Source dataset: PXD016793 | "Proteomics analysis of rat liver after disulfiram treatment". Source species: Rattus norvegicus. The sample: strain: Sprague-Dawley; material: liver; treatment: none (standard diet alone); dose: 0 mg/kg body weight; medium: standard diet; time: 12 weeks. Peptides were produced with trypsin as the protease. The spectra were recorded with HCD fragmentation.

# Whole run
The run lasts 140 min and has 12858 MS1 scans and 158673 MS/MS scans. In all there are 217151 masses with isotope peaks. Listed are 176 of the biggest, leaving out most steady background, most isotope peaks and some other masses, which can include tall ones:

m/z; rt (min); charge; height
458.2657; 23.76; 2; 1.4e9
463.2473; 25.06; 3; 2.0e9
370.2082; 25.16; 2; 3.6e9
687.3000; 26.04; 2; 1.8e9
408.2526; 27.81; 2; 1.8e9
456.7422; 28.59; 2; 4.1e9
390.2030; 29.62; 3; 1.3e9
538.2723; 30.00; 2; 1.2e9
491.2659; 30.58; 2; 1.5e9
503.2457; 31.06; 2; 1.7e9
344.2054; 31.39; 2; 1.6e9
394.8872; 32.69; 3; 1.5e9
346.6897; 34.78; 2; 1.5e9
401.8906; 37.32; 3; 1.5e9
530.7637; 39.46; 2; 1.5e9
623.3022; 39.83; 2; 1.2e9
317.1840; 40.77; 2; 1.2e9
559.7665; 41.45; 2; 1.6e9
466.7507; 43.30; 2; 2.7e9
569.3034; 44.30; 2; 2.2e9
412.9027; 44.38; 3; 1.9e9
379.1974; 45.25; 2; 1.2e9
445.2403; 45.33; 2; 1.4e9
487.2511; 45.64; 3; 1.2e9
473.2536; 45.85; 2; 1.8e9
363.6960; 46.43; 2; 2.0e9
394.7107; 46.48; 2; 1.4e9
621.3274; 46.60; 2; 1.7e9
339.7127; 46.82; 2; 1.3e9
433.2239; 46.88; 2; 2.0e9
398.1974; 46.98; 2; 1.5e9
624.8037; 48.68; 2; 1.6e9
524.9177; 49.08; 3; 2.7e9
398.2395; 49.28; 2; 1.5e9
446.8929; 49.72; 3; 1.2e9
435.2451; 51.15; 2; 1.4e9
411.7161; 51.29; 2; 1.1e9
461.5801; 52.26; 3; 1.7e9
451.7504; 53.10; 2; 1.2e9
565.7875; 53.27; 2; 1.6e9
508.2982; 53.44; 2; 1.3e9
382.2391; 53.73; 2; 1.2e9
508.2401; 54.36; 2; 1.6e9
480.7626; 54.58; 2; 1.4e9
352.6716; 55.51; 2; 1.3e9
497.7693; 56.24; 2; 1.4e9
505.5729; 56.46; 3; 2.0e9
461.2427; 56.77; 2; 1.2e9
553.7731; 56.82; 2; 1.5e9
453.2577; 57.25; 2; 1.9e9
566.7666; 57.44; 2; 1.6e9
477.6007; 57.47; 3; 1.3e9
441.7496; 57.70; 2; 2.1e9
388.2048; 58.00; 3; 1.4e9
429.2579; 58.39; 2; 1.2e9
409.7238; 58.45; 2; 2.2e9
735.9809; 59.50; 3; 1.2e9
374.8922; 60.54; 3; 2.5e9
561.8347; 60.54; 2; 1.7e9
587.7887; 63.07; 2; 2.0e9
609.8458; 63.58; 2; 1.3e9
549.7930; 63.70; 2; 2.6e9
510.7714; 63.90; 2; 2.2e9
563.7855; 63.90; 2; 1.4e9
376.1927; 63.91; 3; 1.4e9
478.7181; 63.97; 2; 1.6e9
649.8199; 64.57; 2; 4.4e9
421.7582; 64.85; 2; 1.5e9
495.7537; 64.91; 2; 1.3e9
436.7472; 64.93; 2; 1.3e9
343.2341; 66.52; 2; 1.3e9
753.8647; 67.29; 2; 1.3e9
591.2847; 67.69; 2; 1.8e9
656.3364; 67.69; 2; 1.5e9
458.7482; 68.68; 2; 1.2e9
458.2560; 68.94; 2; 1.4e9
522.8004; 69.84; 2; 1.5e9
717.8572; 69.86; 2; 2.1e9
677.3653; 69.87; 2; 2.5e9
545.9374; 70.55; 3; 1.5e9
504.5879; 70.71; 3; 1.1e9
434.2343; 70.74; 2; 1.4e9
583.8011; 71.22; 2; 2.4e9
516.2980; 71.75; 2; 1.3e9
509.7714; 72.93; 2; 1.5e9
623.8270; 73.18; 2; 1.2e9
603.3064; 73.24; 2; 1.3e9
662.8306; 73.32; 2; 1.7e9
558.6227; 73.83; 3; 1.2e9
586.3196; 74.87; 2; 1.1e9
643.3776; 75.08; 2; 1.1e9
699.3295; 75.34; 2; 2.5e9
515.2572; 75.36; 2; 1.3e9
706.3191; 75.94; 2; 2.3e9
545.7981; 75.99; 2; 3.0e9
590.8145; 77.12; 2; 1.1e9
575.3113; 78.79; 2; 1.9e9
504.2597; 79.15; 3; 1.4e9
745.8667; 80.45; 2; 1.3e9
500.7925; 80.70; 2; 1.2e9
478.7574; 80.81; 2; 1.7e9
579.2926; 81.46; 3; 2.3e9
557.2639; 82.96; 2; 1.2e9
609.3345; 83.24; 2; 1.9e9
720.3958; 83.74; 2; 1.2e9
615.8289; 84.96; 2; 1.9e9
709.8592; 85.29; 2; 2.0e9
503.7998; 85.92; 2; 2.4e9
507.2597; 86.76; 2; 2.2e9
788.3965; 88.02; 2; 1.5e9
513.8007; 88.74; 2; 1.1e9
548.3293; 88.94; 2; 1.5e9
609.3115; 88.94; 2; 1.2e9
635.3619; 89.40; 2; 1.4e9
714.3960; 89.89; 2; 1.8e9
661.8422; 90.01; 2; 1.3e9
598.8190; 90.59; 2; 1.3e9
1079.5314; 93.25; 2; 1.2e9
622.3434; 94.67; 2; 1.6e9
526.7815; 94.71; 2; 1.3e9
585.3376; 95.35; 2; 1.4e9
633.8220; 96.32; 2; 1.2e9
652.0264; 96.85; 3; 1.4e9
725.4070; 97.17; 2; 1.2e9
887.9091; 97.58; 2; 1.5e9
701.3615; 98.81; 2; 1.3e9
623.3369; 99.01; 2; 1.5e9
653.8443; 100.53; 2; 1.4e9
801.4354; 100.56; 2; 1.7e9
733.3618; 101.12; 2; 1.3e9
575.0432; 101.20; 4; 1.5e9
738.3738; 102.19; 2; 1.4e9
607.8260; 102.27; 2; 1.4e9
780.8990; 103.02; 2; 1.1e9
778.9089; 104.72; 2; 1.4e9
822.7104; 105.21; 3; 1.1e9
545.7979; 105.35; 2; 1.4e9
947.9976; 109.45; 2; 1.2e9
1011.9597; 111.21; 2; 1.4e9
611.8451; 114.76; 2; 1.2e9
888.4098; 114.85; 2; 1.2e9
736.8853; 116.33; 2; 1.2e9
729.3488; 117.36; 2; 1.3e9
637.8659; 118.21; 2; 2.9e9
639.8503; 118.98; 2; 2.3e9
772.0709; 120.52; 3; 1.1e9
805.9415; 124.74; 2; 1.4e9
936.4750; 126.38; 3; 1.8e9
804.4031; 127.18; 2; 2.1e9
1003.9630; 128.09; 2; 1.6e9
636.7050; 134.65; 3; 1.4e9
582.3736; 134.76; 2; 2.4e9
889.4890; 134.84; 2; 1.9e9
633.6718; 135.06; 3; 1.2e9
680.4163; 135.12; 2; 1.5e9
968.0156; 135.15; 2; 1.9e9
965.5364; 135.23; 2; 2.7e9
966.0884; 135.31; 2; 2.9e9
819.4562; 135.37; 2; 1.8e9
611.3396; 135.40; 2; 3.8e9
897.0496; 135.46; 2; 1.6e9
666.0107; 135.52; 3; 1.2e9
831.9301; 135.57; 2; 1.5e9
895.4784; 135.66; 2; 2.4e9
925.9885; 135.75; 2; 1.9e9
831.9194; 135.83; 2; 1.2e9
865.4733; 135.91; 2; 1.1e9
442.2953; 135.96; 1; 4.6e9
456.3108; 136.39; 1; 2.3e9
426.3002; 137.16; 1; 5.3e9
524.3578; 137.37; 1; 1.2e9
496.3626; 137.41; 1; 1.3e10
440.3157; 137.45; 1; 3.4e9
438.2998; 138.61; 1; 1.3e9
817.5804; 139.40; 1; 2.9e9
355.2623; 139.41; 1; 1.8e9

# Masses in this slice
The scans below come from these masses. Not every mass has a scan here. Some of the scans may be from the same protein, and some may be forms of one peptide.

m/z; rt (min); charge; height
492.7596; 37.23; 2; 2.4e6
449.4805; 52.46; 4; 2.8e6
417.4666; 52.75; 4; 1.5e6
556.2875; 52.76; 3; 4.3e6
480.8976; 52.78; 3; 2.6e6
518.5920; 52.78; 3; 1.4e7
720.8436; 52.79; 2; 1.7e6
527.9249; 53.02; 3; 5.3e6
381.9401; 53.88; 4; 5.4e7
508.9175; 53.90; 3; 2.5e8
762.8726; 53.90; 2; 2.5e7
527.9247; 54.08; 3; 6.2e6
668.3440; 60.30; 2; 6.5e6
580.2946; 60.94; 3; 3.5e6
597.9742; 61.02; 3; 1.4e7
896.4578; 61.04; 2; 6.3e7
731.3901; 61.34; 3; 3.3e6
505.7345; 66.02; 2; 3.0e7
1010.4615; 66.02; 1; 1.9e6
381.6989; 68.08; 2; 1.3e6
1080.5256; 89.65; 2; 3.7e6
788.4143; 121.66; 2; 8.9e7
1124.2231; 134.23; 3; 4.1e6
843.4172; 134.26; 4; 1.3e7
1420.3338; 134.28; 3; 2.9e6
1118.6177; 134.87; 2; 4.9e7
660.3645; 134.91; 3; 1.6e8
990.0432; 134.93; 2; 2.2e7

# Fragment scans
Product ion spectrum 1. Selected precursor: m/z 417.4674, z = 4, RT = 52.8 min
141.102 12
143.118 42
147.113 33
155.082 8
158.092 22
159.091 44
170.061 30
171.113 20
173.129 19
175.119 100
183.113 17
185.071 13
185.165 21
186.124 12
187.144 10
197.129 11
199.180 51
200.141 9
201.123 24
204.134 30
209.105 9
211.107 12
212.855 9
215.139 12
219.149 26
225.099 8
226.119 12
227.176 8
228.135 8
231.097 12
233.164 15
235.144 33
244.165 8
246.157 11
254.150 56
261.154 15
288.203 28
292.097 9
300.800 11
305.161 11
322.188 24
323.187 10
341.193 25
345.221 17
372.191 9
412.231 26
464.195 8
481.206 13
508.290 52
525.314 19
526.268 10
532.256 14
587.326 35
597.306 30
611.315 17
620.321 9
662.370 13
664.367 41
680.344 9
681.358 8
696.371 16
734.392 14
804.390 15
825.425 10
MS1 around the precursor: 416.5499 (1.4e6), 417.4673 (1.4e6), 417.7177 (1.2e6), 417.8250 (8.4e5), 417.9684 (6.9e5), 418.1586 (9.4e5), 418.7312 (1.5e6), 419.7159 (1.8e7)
Peak labels:
mz,ion
147.11,y1 +K
204.13,y2 +G
341.19,y3 +H
412.23,y4 +A
525.31,y5 +L
662.37,y6 +H
227.18,b2 +LL
186.12,y2-H2O
508.29,y5-NH3
199.18,a2
322.19,internal HLA
464.20,internal HYY
First choice: LLNNSHYYHLAHGK (99%)

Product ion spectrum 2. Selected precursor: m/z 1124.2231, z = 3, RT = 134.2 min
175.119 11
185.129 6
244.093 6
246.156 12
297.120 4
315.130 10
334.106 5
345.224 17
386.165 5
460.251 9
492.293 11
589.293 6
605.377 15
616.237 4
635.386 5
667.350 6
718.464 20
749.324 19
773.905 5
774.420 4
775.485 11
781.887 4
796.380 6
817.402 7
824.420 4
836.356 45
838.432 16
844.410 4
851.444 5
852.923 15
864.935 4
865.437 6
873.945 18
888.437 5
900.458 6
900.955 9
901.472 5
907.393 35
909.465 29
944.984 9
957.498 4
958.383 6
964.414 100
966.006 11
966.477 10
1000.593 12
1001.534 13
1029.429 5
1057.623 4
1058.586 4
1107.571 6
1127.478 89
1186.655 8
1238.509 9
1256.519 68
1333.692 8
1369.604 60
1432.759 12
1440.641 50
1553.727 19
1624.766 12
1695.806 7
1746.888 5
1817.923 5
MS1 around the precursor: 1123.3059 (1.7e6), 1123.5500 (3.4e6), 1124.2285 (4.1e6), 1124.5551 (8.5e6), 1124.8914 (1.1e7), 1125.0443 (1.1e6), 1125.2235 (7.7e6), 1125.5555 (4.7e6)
Peak labels:
mz,ion
175.12,y1 +R
246.16,y2 +A
345.22,y3 +V
460.25,y4 +D
589.29,y5 +E
749.32,y6 +C(cam)
836.36,y7 +S
907.39,y8 +A
964.41,y9 +G
1127.48,y10 +Y
1256.52,y11 +E
1369.60,y12 +L
1440.64,y13 +A
1553.73,y14 +L
1624.77,y15 +A
1695.81,y16 +A
492.29,b5
605.38,b6 +I
718.46,b7 +L
775.49,b8 +G
1000.59,b11 +PGA
1057.62,b12 +G
1186.66,b13 +E
1333.69,b14 +M(ox)
667.35,b14^2
1432.76,b15 +V
773.91,b16^2 +N
838.43,b17^2 +E
1746.89,b18 +A
873.95,b18^2
1817.92,b19 +A
909.47,b19^2
966.01,b20^2 +L
1238.51,y11-H2O
864.94,b18-H2O^2
865.44,b18-NH3^2
900.46,b19-H2O^2
900.96,b19-NH3^2
957.50,b20-NH3^2
185.13,internal AL
244.09,internal NE
297.12,internal NEA-H2O
315.13,internal NEA
334.11,internal GEM(ox)
386.17,internal NEAA
First choice: ILGAHILGPGAGEM(ox)VNEAALALEYGASC(cam)EDVAR (99%)

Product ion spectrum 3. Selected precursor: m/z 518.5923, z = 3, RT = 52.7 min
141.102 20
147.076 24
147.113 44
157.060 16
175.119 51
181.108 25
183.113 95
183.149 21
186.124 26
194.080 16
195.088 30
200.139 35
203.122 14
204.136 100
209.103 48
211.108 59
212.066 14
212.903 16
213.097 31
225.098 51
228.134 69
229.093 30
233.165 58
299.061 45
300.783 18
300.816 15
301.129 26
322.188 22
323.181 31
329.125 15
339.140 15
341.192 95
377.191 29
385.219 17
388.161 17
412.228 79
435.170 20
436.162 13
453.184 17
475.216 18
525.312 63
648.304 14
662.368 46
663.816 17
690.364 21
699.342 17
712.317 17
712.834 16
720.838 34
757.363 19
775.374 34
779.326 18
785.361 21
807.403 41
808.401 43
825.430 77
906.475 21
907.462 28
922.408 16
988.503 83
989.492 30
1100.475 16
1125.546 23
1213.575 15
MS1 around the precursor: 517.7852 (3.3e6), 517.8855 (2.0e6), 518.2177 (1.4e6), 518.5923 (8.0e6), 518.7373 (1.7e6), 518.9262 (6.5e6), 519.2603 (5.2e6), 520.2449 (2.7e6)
Against scan 1, the neutral mass is about 113.09 Da lighter. The two peak together, so the shorter may have broken off the longer in the ion source. The peaks in common include scan 1's y1, y2, y3, y4, y5 and y6.
Peak labels:
mz,ion
147.11,y1 +K
204.14,y2 +G
341.19,y3 +H
412.23,y4 +A
525.31,y5 +L
662.37,y6 +H
825.43,y7 +Y
988.50,y8 +Y
1125.55,y9 +H
663.82,y11^2 +NS
720.84,y12^2 +N
228.13,b2 +LN
1213.58,b10
186.12,y2-H2O
323.18,y6-NH3^2
808.40,y7-NH3
211.11,b2-NH3
200.14,a2
181.11,internal AH-CO
195.09,internal HG
209.10,internal AH
225.10,internal SH
229.09,internal NN
301.13,internal HY
322.19,internal HLA
339.14,internal NSH
388.16,internal SHY
453.18,internal NNSH
First choice: LNNSHYYHLAHGK (99%)

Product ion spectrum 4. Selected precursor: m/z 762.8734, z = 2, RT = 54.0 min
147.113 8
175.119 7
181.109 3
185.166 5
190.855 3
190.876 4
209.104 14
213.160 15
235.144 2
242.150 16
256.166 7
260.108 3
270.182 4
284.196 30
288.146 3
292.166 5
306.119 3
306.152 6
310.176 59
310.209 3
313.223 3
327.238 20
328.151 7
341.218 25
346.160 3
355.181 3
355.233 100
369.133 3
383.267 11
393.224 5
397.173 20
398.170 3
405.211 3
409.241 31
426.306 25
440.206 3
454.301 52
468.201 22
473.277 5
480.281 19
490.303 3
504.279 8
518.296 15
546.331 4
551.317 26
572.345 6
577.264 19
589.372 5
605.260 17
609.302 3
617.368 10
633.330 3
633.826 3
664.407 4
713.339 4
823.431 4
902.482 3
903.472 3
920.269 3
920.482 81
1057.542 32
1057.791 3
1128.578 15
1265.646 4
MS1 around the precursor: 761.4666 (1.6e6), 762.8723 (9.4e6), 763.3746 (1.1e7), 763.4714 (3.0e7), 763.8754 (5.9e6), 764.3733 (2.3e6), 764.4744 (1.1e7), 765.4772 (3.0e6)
Peak labels:
mz,ion
175.12,y1 +R
393.22,y3 +AF
609.30,y5 +SE
823.43,y7 +TL
920.48,y8 +P
1057.54,y9 +H
1128.58,y10 +A
1265.65,y11 +H
633.33,y11^2
713.34,y12^2 +C(cam)
260.11,b2 +VC(cam)
468.20,b4 +HA
605.26,b5 +H
902.48,y8-H2O
440.21,a4
577.26,a5
346.16,internal HAH
369.13,internal C(cam)HA
633.83,y11^2 isotope
First choice: VC(cam)HAHPTLSEAFR (99%)

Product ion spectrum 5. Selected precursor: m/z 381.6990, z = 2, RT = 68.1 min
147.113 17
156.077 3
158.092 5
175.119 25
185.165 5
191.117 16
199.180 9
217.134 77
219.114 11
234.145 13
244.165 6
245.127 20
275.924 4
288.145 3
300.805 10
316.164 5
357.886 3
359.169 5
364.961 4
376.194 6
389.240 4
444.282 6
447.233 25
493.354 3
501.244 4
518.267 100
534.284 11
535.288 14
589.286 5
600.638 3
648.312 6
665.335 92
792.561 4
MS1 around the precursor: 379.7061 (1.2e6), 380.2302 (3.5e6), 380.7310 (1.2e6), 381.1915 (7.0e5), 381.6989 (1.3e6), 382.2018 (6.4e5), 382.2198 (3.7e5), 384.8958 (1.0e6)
Peak labels:
mz,ion
175.12,y1 +R
376.19,y3 +NS
447.23,y4 +A
518.27,y5 +A
665.34,y6 +F
245.13,b2 +PF
316.16,b3 +A
501.24,b5 +AN
158.09,y1-NH3
359.17,y3-NH3
648.31,y6-NH3
217.13,a2
191.12,internal FA-CO
219.11,internal FA
First choice: PFAANSR (99%)

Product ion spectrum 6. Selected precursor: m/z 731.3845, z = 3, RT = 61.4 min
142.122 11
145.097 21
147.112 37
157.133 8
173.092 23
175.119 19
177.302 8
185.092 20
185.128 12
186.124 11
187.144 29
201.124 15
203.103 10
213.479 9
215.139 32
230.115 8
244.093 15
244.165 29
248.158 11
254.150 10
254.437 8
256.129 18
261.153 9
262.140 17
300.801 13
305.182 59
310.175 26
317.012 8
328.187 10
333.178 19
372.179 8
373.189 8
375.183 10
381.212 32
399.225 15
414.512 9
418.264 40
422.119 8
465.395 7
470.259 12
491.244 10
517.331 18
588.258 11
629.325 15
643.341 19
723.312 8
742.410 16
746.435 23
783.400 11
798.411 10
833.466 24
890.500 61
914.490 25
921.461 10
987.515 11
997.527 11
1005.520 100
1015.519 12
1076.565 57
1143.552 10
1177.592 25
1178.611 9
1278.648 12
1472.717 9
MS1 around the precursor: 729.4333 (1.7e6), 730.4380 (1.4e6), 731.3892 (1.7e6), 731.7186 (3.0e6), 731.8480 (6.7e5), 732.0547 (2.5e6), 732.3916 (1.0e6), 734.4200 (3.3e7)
Peak labels:
mz,ion
147.11,y1 +K
248.16,y2 +T
305.18,y3 +G
418.26,y4 +I
517.33,y5 +V
746.44,y7 +TQ
833.47,y8 +S
890.50,y9 +G
1005.52,y10 +D
1076.57,y11 +A
1177.59,y12 +T
1278.65,y13 +T
215.14,b2 +IT
643.34,b6
742.41,b7 +V
914.49,b9 +TA
201.12,y4-NH3^2
987.52,y10-H2O
254.15,b3-H2O
997.53,b10-H2O
187.14,a2
244.17,a3
145.10,internal TA-CO
173.09,internal TA
185.09,internal TT-H2O
186.12,internal GK
203.10,internal TT
244.09,internal N(deam)Q
375.18,internal TATT
First choice: ITGKN(deam)QVTATTADGSTQVIGTK (60%); ITGKNQ(deam)VTATTADGSTQVIGTK (25%)

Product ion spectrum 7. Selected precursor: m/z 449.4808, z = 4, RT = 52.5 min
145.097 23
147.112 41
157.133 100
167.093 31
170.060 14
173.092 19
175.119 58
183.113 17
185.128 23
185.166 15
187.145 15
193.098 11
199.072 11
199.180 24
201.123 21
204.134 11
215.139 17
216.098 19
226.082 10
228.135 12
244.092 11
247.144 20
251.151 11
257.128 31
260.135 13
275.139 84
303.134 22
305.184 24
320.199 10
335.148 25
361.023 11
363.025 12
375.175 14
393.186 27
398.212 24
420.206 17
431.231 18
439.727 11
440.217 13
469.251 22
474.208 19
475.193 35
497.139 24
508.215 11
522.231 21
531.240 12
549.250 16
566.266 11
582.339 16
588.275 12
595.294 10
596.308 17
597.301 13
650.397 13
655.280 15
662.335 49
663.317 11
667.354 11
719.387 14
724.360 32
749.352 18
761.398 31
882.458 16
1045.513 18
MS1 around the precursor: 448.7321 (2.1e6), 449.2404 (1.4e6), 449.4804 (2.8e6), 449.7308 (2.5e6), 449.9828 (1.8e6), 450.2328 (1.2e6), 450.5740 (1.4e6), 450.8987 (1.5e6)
Relative to scan 1, this peptide measures about 128.05 Da heavier. Recurring here: scan 1's y1 and y2. Moved by the same mass: that scan's y3 to 469.25 (y4 here).
Peak labels:
mz,ion
147.11,y1 +K
204.13,y2 +G
398.21,y3 +H(cam)
469.25,y4 +A
582.34,y5 +L
719.39,y6 +H
882.46,y7 +Y
1045.51,y8 +Y
749.35,y12^2
185.13,b2 +AL
596.31,b6-NH3
157.13,a2
First choice: ALLNNSHYYHLAH(cam)GK (90%)

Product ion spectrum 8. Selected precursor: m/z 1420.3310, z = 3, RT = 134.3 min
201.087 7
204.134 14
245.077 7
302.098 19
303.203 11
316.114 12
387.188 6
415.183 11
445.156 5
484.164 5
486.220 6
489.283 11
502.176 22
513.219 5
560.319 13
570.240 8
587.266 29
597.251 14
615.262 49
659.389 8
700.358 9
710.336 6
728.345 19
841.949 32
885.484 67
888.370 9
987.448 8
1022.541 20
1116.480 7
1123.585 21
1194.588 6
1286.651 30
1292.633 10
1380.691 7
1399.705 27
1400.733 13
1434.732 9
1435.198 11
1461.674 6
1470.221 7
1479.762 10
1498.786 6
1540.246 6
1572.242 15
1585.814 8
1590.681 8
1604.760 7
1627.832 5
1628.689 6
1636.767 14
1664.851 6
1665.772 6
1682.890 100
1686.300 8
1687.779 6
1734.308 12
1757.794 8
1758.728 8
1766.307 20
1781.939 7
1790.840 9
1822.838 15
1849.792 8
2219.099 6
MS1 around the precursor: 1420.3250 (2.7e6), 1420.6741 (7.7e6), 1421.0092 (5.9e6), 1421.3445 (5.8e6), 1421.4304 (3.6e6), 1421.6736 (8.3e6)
Peak labels:
mz,ion
204.13,y2 +GK
303.20,y3 +V
489.28,y4 +W
560.32,y5 +A
659.39,y6 +V
885.48,y8 +PE
1022.54,y9 +H
1123.59,y10 +T
1286.65,y11 +Y
1498.79,y13 +VI
1585.81,y14 +S
1682.89,y15 +P
841.95,y15^2
1781.94,y16 +V
2219.10,y19 +YNC(cam)
1292.63,y22^2 +HID
1434.73,y26^2
1470.22,y27^2 +A
1572.24,y29^2 +GM(ox)
1636.77,y30^2 +E
1686.30,y31^2 +V
1766.31,y32^2 +C(cam)
1822.84,y33^2 +I
201.09,b2 +AE
316.11,b3 +D
445.16,b4 +E
502.18,b5 +G
615.26,b6 +I
728.35,b7 +I
888.37,b8 +C(cam)
987.45,b9 +V
1116.48,b10 +E
1687.78,b31^2
1664.85,y15-H2O
1540.25,y29-CH4SO^2
1757.79,y32-NH3^2
484.16,b5-H2O
597.25,b6-H2O
710.34,b7-H2O
587.27,a6
245.08,internal ED
302.10,internal DEG
415.18,internal DEGI
First choice: AEDEGIIC(cam)VEGM(ox)AGGAVHIDYNC(cam)VPSVIYTHPEVAWVGK (99%)

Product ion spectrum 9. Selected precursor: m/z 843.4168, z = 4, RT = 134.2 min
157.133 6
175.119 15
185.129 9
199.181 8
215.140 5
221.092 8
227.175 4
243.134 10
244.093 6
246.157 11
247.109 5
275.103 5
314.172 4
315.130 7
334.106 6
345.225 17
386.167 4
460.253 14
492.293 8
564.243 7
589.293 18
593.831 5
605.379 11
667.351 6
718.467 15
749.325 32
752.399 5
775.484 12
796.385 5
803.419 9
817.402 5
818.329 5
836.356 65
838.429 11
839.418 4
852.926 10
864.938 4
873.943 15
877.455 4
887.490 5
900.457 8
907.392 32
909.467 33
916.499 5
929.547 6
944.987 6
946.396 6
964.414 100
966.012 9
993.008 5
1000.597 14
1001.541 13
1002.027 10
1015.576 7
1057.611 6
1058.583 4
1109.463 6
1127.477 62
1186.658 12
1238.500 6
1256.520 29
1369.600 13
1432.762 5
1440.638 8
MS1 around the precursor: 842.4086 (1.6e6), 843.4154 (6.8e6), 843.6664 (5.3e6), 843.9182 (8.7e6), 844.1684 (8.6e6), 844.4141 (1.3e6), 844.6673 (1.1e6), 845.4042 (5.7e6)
Same neutral mass as scan 2, in a different charge state and at about the same time. Shared peaks include scan 2's y6, y7, y8, y9, y10, y11, y12 and y13.
Peak labels:
mz,ion
175.12,y1 +R
246.16,y2 +A
345.23,y3 +V
460.25,y4 +D
589.29,y5 +E
749.33,y6 +C(cam)
836.36,y7 +S
907.39,y8 +A
964.41,y9 +G
1127.48,y10 +Y
564.24,y10^2
1256.52,y11 +E
1369.60,y12 +L
1440.64,y13 +A
227.18,b2 +IL
492.29,b5 +GAH
605.38,b6 +I
718.47,b7 +L
775.48,b8 +G
929.55,b10 +PG
1000.60,b11 +A
1057.61,b12 +G
1186.66,b13 +E
593.83,b13^2
667.35,b14^2 +M(ox)
1432.76,b15 +V
838.43,b17^2 +NE
873.94,b18^2 +A
909.47,b19^2 +A
966.01,b20^2 +L
946.40,y9-H2O
1109.46,y10-H2O
1238.50,y11-H2O
864.94,b18-H2O^2
900.46,b19-H2O^2
993.01,b21-NH3^2
199.18,a2
157.13,internal AL-CO
185.13,internal AL
215.14,internal LE-CO
221.09,internal YG
243.13,internal LE
244.09,internal NE
314.17,internal ALE
315.13,internal NEA
334.11,internal GEM(ox)
386.17,internal NEAA
First choice: ILGAHILGPGAGEM(ox)VNEAALALEYGASC(cam)EDVAR (99%)

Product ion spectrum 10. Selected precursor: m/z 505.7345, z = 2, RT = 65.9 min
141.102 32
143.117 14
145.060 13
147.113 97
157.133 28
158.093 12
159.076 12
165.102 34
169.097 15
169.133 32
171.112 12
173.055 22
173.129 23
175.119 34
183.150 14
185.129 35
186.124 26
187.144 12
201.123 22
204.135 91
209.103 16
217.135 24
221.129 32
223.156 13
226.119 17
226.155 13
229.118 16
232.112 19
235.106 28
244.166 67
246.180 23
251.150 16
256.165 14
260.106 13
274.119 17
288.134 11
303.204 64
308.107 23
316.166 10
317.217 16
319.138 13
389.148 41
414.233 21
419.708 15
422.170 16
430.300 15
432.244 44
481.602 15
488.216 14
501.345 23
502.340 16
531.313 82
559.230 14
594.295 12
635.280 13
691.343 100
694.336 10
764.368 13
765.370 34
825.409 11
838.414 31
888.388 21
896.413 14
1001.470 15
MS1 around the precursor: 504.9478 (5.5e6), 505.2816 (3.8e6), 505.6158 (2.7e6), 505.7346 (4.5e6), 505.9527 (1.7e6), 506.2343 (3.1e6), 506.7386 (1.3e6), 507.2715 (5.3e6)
Peak labels:
mz,ion
147.11,y1 +K
204.14,y2 +G
303.20,y3 +V
432.24,y4 +E
531.31,y5 +V
691.34,y6 +C(cam)
838.41,y7 +F
419.71,y7^2
173.06,b2 +GD
186.12,y2-H2O
414.23,y4-H2O
145.06,a2
389.15,internal C(cam)VE
488.22,internal C(cam)VEV
First choice: GDFC(cam)VEVGK (99%)

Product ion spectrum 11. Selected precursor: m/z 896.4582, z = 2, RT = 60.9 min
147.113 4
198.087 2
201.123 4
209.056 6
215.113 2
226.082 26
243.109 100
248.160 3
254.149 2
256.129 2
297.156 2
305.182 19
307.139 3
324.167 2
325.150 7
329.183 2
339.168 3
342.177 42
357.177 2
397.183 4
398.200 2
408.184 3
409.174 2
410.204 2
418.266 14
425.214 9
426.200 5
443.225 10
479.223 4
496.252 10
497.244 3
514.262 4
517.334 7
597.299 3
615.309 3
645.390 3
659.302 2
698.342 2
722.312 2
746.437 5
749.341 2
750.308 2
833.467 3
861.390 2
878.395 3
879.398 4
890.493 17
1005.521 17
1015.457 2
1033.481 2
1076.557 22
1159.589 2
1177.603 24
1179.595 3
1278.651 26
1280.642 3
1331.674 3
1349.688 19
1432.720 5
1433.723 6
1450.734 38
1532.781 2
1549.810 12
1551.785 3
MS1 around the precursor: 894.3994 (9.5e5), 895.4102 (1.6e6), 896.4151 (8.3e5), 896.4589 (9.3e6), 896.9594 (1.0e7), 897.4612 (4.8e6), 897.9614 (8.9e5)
Peak labels:
mz,ion
147.11,y1 +K
248.16,y2 +T
305.18,y3 +G
418.27,y4 +I
517.33,y5 +V
645.39,y6 +Q
746.44,y7 +T
833.47,y8 +S
890.49,y9 +G
1005.52,y10 +D
1076.56,y11 +A
1177.60,y12 +T
1278.65,y13 +T
1349.69,y14 +A
1450.73,y15 +T
1549.81,y16 +V
243.11,b2 +NQ
342.18,b3 +V
443.23,b4 +T
514.26,b5 +A
615.31,b6 +T
1159.59,y12-H2O
1331.67,y14-H2O
1432.72,y15-H2O
1532.78,y16-NH3
226.08,b2-NH3
324.17,b3-H2O
325.15,b3-NH3
425.21,b4-H2O
426.20,b4-NH3
496.25,b5-H2O
597.30,b6-H2O
698.34,b7-H2O
215.11,a2
201.12,internal VT
329.18,internal QVT
1433.72,y15-H2O isotope
First choice: NQVTATTADGSTQVIGTK (99%)

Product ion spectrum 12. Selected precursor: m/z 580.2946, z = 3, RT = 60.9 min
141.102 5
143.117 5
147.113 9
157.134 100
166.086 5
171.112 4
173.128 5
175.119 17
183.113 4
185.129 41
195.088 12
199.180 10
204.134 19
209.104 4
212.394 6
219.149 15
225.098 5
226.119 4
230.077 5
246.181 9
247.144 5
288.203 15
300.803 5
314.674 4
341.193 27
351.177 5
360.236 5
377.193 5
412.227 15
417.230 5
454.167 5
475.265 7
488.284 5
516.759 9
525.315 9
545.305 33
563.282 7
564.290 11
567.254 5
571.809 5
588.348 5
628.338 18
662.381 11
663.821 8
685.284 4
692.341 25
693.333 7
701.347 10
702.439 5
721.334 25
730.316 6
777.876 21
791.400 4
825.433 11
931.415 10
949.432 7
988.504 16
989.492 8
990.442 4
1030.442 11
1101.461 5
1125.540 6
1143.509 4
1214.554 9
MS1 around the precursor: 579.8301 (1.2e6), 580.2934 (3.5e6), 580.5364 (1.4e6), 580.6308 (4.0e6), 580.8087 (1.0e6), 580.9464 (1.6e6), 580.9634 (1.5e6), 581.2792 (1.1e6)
Compared with scan 7, the neutral mass is about 56.03 Da lighter. Shared peaks include scan 7's b2, y1 and y2. Moved by the same mass, divided by the ion's charge: that scan's y12^2 to 721.33.
Peak labels:
mz,ion
147.11,y1 +K
204.13,y2 +G
341.19,y3 +H
412.23,y4 +A
525.32,y5 +L
825.43,y7 +YH
988.50,y8 +Y
563.28,y9^2 +H
663.82,y11^2 +NS
721.33,y12^2 +N(deam)
777.88,y13^2 +L
185.13,b2 +AL
1214.55,b10
157.13,a2
195.09,internal HG
209.10,internal AH
225.10,internal SH
230.08,internal N(deam)N
454.17,internal N(deam)NSH
First choice: ALLN(deam)NSHYYHLAHGK (90%); ALLNN(deam)SHYYHLAHGK (5%)

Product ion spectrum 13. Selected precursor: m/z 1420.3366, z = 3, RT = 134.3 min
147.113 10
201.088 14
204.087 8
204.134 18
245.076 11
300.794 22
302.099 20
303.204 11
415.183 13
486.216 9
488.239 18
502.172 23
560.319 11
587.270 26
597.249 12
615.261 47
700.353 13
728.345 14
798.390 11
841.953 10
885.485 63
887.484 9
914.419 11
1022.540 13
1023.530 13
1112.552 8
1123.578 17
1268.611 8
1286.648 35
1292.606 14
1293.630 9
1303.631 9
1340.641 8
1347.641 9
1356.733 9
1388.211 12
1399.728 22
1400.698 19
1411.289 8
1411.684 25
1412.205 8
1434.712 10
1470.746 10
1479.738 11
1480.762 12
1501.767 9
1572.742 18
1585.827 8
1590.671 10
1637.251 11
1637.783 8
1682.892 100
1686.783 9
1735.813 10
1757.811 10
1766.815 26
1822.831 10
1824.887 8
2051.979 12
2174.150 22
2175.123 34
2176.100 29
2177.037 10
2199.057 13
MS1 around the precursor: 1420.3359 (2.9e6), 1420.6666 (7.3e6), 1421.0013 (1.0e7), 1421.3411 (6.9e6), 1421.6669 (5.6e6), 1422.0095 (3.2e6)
Same precursor as scan 8 and at about the same time. The peaks in common include scan 8's y8, y9, y10, y11, y14, y15, y15^2 and y26^2.
Peak labels:
mz,ion
147.11,y1 +K
204.13,y2 +G
303.20,y3 +V
560.32,y5 +AW
885.49,y8 +PEV
1022.54,y9 +H
1123.58,y10 +T
1286.65,y11 +Y
1399.73,y12 +I
1585.83,y14 +SV
1682.89,y15 +P
841.95,y15^2
1434.71,y26^2
201.09,b2 +AE
502.17,b5 +DEG
615.26,b6 +I
728.35,b7 +I
1757.81,y32-NH3^2
597.25,b6-H2O
587.27,a6
700.35,a7
245.08,internal ED
302.10,internal DEG
415.18,internal DEGI
First choice: AEDEGIIC(cam)VEGM(ox)AGGAVHIDYNC(cam)VPSVIYTHPEVAWVGK (90%)

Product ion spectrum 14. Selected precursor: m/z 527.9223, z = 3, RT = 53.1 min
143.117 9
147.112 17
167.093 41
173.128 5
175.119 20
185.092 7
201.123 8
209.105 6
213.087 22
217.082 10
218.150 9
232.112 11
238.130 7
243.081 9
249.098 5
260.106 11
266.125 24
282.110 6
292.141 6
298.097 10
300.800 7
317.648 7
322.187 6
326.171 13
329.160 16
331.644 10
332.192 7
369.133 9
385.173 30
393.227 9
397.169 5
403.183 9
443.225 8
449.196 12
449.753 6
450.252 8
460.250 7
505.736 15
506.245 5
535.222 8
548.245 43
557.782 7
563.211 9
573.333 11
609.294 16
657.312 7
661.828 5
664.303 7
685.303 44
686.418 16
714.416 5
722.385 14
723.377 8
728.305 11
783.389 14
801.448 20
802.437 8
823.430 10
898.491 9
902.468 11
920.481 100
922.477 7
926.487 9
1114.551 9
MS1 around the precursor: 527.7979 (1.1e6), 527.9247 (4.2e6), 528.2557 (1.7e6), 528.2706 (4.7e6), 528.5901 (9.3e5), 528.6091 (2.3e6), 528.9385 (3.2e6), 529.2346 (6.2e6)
Against scan 4, this peptide measures about 57.01 Da heavier. The peaks in common include scan 4's b2, y1, y3, y5, y7 and y8. Shifted by that mass, divided by the ion's charge: that scan's y9 to 1114.55, y11^2 to 661.83.
Peak labels:
mz,ion
175.12,y1 +R
322.19,y2 +F
393.23,y3 +A
609.29,y5 +SE
722.39,y6 +L
823.43,y7 +T
920.48,y8 +P
1114.55,y9 +H(cam)
557.78,y9^2
661.83,y11^2 +HA
260.11,b2 +VC(cam)
397.17,b3 +H
331.64,b5^2 +AH(cam)
902.47,y8-H2O
232.11,a2
369.13,internal C(cam)HA
403.18,internal HAH(cam)
563.21,internal C(cam)HAH(cam)
First choice: VC(cam)HAH(cam)PTLSEAFR (85%)

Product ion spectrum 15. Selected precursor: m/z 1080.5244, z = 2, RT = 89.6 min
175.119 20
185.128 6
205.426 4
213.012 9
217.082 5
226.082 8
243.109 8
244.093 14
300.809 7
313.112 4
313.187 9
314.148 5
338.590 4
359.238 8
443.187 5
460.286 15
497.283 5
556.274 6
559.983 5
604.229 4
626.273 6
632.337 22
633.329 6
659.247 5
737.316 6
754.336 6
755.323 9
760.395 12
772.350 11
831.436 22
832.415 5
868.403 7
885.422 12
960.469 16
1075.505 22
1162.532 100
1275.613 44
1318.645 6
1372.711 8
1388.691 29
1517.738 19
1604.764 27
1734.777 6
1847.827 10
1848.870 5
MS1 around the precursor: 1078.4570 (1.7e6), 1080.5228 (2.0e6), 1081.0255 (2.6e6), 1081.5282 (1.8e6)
Peak labels:
mz,ion
175.12,y1 +R
359.24,y3 +AL
460.29,y4 +T
632.34,y6 +GD
760.40,y7 +Q
831.44,y8 +A
960.47,y9 +E
1075.51,y10 +D
1162.53,y11 +S
1275.61,y12 +I
1388.69,y13 +L
1517.74,y14 +E
1604.76,y15 +S
1847.83,y17 +NE
185.13,b2 +IA
313.19,b3 +Q
556.27,b5 +NE
772.35,b7 +SE
885.42,b8 +L
626.27,b6-NH3
754.34,b7-H2O
755.32,b7-NH3
868.40,b8-NH3
217.08,internal ES
226.08,internal NE-H2O
243.11,internal QN
244.09,internal NE
314.15,internal AQN
443.19,internal AQNE
First choice: IAQNESELISDEAQGDTALR (99%)

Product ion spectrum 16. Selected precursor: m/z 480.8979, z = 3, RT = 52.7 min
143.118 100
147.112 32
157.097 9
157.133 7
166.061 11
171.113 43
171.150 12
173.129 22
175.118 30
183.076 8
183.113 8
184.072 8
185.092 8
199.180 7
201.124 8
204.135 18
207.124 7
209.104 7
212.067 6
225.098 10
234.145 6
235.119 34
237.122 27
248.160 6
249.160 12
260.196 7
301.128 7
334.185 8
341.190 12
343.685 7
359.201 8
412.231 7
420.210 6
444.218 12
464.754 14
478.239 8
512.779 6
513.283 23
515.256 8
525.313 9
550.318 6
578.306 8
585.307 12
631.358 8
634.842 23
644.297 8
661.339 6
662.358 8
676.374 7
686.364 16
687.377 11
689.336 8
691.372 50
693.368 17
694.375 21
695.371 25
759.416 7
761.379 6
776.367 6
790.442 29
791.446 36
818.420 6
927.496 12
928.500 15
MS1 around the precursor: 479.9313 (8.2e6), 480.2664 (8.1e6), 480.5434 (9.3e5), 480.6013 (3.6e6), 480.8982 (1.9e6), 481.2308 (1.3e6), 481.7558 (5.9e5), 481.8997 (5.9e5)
Compared with scan 3, the neutral mass is about 113.08 Da lighter. The two peak together, so the shorter may have broken off the longer in the ion source. The peaks in common include scan 3's y1, y2, y3, y4 and y5.
Peak labels:
mz,ion
147.11,y1 +K
204.14,y2 +G
341.19,y3 +H
412.23,y4 +A
525.31,y5 +L
212.07,b2-NH3
First choice: NNSHYYHLAHGK (75%)

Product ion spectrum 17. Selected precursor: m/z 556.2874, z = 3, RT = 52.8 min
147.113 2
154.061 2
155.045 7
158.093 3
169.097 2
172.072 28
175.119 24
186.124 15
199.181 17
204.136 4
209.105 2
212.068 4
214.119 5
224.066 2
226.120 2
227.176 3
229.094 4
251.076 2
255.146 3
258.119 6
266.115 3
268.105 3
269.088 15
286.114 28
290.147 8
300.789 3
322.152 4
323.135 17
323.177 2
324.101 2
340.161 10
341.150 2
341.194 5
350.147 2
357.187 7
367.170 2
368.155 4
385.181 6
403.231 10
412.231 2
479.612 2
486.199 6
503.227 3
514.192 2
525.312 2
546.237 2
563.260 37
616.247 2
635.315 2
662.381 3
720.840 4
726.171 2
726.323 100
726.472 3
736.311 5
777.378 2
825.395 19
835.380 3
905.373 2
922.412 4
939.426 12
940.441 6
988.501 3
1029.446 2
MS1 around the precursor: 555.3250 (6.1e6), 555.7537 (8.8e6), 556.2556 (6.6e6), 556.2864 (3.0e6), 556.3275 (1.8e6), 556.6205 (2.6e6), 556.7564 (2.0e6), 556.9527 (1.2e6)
Same neutral mass as scan 1, in a different charge state and at about the same time. Shared peaks include scan 1's b2, y1, y2, y3, y4, y5 and y6.
Peak labels:
mz,ion
147.11,y1 +K
204.14,y2 +G
341.19,y3 +H
412.23,y4 +A
525.31,y5 +L
662.38,y6 +H
988.50,y8 +YY
720.84,y12^2
777.38,y13^2 +L
227.18,b2 +LL
186.12,y2-H2O
323.18,y6-NH3^2
825.40,b7-NH3
563.26,b9-NH3^2
199.18,a2
First choice: LLNNSHYYHLAHGK (99%)

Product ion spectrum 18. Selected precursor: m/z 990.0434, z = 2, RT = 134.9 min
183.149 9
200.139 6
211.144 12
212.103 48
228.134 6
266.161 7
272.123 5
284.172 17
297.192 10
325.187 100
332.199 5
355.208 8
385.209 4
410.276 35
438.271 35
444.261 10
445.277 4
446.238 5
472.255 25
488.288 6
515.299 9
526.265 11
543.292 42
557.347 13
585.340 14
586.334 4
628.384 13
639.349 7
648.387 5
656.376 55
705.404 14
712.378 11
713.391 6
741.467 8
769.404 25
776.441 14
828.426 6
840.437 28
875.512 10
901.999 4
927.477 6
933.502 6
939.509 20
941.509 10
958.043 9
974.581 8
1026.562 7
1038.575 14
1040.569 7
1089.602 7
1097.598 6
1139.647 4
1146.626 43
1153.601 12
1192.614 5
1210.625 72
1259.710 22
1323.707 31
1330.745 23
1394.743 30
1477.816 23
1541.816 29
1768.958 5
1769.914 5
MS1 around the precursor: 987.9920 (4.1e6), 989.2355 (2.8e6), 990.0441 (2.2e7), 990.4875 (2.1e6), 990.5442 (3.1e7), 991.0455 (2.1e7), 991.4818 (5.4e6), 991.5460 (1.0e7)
Peak labels:
mz,ion
284.17,y2 +HK
355.21,y3 +A
712.38,y6 +PM(ox)L
769.40,y7 +G
840.44,y8 +A
939.51,y9 +V
1038.58,y10 +V
1153.60,y11 +D
1210.63,y12 +G
1323.71,y13 +I
1394.74,y14 +A
1541.82,y15 +F
933.50,y18^2 +PNI
211.14,b2 +IP
325.19,b3 +N
438.27,b4 +I
585.34,b5 +F
656.38,b6 +A
941.51,b9 +IGD
1040.57,b10 +V
1139.65,b11 +V
266.16,y2-H2O
648.39,y6-CH4SO
705.40,y7-CH4SO
776.44,y8-CH4SO
875.51,y9-CH4SO
974.58,y10-CH4SO
1089.60,y11-CH4SO
1146.63,y12-CH4SO
1192.61,y12-H2O
1259.71,y13-CH4SO
1330.75,y14-CH4SO
1477.82,y15-CH4SO
639.35,b6-NH3
183.15,a2
297.19,a3
410.28,a4
557.35,a5
628.38,a6
958.04,precursor-CH4SO^2
200.14,internal NI-CO
212.10,internal PN
228.13,internal NI
272.12,internal GDV
332.20,internal IFA
385.21,internal IGDV
445.28,internal IFAI
446.24,internal NIFA
472.26,internal PNIF
543.29,internal PNIFA
First choice: IPNIFAIGDVVAGPM(ox)LAHK (99%)

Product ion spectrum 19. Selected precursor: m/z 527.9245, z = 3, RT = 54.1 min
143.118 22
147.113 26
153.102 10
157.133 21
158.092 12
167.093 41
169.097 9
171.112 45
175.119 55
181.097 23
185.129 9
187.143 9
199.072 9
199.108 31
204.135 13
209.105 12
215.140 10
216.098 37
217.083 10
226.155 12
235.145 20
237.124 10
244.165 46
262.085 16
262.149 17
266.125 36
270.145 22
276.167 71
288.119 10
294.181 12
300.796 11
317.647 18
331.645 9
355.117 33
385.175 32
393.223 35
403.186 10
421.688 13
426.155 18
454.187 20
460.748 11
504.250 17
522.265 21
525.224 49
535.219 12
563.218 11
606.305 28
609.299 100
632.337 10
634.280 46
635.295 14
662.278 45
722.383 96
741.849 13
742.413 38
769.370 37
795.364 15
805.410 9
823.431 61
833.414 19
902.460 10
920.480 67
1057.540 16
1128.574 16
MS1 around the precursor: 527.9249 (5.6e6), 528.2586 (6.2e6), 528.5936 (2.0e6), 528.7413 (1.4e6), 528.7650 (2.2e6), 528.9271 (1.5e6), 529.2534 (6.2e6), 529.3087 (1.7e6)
The same precursor as scan 14. A modification may sit on another residue here, which would move the fragments between the two sites. Shared peaks include that scan's b5^2, y1, y3, y5, y6, y7 and y8.
Peak labels:
mz,ion
175.12,y1 +R
393.22,y3 +AF
522.27,y4 +E
609.30,y5 +S
722.38,y6 +L
823.43,y7 +T
920.48,y8 +P
460.75,y8^2
1057.54,y9 +H
1128.57,y10 +A
741.85,y12^2 +C(cam)H(cam)
454.19,b3 +VC(cam)H(cam)
525.22,b4 +A
662.28,b5 +H
331.65,b5^2
158.09,y1-NH3
504.25,y4-H2O
805.41,y7-H2O
902.46,y8-H2O
421.69,b7-H2O^2
171.11,internal PT-CO
181.10,internal PT-H2O
187.14,internal TL-CO
199.07,internal SE-H2O
199.11,internal PT
209.11,internal AH
215.14,internal TL
217.08,internal SE
266.13,internal H(cam)A
288.12,internal SEA
355.12,internal C(cam)H(cam)
403.19,internal H(cam)AH
426.16,internal C(cam)H(cam)A
563.22,internal C(cam)H(cam)AH
First choice: VC(cam)H(cam)AHPTLSEAFR (60%); (cam)-VC(cam)HAHPTLSEAFR (30%)

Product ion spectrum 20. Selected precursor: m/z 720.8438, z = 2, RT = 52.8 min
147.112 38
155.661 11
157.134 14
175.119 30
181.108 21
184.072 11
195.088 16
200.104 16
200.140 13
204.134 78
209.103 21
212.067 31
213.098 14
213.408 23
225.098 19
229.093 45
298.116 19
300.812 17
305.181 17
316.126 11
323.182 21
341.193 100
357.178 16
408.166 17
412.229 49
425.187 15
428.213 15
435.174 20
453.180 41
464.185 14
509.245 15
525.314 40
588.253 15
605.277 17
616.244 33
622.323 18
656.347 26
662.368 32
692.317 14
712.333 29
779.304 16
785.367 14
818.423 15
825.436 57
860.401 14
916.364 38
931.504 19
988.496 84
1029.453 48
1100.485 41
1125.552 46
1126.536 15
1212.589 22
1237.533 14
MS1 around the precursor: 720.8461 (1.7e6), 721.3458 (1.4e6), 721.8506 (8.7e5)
Compared with scan 3, the neutral mass is about 113.08 Da lighter. The two peak together, so the shorter may have broken off the longer in the ion source. The peaks in common include scan 3's y2, y3, y4, y5, y6, y7, y8 and y9. Shifted by that mass: that scan's b10 to 1100.49 (b9 here).
Peak labels:
mz,ion
147.11,y1 +K
204.13,y2 +G
341.19,y3 +H
412.23,y4 +A
525.31,y5 +L
662.37,y6 +H
825.44,y7 +Y
988.50,y8 +Y
1125.55,y9 +H
1212.59,y10 +S
229.09,b2 +NN
316.13,b3 +S
453.18,b4 +H
616.24,b5 +Y
779.30,b6 +Y
916.36,b7 +H
1029.45,b8 +L
1100.49,b9 +A
1237.53,b10 +H
323.18,y6-NH3^2
212.07,b2-NH3
298.12,b3-H2O
435.17,b4-H2O
425.19,a4
588.25,a5
712.33,precursor-NH3^2
181.11,internal AH-CO
195.09,internal HG
209.10,internal AH
225.10,internal SH
First choice: NNSHYYHLAHGK (99%)

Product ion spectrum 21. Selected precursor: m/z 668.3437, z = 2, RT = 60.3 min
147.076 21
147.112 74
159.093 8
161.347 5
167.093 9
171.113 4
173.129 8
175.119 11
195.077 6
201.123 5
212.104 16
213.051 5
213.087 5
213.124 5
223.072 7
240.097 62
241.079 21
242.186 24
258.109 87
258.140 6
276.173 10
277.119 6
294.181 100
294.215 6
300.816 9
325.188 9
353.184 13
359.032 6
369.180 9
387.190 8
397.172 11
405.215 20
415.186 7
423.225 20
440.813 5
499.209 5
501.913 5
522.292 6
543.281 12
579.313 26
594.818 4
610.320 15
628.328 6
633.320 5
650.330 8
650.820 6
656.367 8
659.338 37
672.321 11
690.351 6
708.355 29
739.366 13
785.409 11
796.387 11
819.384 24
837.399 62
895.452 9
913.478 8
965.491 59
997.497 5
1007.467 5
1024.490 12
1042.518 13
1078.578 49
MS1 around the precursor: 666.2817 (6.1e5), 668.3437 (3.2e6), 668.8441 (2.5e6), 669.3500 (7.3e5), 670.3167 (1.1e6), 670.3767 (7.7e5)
Peak labels:
mz,ion
147.11,y1 +K
294.18,y2 +F
423.23,y3 +E
522.29,y4 +V
579.31,y5 +G
708.36,y6 +E
837.40,y7 +E
965.49,y8 +K
1078.58,y9 +L
258.11,b2 +EQ
628.33,b5 +LKE
1042.52,b9
276.17,y2-H2O
405.22,y3-H2O
690.35,y6-H2O
819.38,y7-H2O
594.82,y10-H2O^2
240.10,b2-H2O
241.08,b2-NH3
353.18,b3-H2O
610.32,b5-H2O
739.37,b6-H2O
796.39,b7-H2O
895.45,b8-H2O
1024.49,b9-H2O
659.34,precursor-H2O^2
242.19,internal LK
277.12,internal EF
369.18,internal KEE-H2O
387.19,internal KEE
First choice: EQLKEEGVEFK (99%)

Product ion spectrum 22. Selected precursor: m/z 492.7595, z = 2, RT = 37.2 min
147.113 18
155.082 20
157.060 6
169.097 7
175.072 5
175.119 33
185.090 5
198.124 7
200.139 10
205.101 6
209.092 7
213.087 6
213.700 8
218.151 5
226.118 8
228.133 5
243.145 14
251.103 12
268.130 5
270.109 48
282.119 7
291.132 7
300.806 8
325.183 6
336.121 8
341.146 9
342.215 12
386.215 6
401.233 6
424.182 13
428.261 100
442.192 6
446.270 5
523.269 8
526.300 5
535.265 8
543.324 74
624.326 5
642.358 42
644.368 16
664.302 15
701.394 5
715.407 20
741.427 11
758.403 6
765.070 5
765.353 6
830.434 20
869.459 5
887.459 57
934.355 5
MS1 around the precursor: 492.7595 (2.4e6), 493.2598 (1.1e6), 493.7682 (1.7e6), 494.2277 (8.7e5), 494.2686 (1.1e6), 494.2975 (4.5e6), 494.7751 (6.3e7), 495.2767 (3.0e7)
Peak labels:
mz,ion
175.12,y1 +R
446.27,y4 +GTI
543.32,y5 +P
644.37,y6 +T
715.41,y7 +A
830.43,y8 +D
887.46,y9 +G
155.08,b2 +PG
270.11,b3 +D
341.15,b4 +A
442.19,b5 +T
428.26,y4-H2O
526.30,y5-NH3
424.18,b5-H2O
First choice: PGDATPGTIR (99%)

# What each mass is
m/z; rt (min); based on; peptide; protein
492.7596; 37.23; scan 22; PGDATPGTIR; Nme3
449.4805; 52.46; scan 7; ALLNNSHYYHLAH(cam)GK; Dld
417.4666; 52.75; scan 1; LLNNSHYYHLAHGK; Dld
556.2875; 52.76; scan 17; LLNNSHYYHLAHGK; Dld
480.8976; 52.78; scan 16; NNSHYYHLAHGK (uncertain); Dld, if the peptide is right
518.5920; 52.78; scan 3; LNNSHYYHLAHGK; Dld
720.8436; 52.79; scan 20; NNSHYYHLAHGK; Dld
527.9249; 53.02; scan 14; VC(cam)HAH(cam)PTLSEAFR; Dld
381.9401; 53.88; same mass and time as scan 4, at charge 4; VC(cam)HAHPTLSEAFR; Dld
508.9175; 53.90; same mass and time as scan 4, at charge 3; VC(cam)HAHPTLSEAFR; Dld
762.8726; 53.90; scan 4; VC(cam)HAHPTLSEAFR; Dld
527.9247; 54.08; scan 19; VC(cam)H(cam)AHPTLSEAFR (site uncertain); Dld
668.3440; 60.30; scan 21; EQLKEEGVEFK; Dld
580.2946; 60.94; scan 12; ALLN(deam)NSHYYHLAHGK (site uncertain); Dld
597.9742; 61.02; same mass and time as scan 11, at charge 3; NQVTATTADGSTQVIGTK; Dld
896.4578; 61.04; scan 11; NQVTATTADGSTQVIGTK; Dld
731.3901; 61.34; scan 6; ITGKN(deam)QVTATTADGSTQVIGTK (site uncertain); Dld
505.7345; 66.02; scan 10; GDFC(cam)VEVGK; Nme3
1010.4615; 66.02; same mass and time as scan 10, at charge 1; GDFC(cam)VEVGK; Nme3
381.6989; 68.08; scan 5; PFAANSR; Dld
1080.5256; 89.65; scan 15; IAQNESELISDEAQGDTALR; Myo6
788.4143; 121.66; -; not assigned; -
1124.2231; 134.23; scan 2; ILGAHILGPGAGEM(ox)VNEAALALEYGASC(cam)EDVAR; Dld
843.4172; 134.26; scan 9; ILGAHILGPGAGEM(ox)VNEAALALEYGASC(cam)EDVAR; Dld
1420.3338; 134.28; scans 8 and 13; AEDEGIIC(cam)VEGM(ox)AGGAVHIDYNC(cam)VPSVIYTHPEVAWVGK; Dld
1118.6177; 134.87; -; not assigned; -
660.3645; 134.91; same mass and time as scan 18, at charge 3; IPNIFAIGDVVAGPM(ox)LAHK; Dld
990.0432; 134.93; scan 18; IPNIFAIGDVVAGPM(ox)LAHK; Dld

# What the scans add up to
- Scans 1, 2, 3, 4, 5, 6, 7, 8, 9, 11, 12, 13, 14, 17, 18, 19, 20 and 21: 12 peptides of Dihydrolipoyl dehydrogenase, mitochondrial (Dld, Q6P6R2). These scans cover residues 90-104, 156-177, 347-404, 407-417, 422-428 and 450-495 of its 509 residues. Scan 16 may belong here too.
- Scans 10 and 22: 2 peptides of Nucleoside diphosphate kinase (Nme3, Q99NI1). These scans cover residues 113-131 of its 169 residues.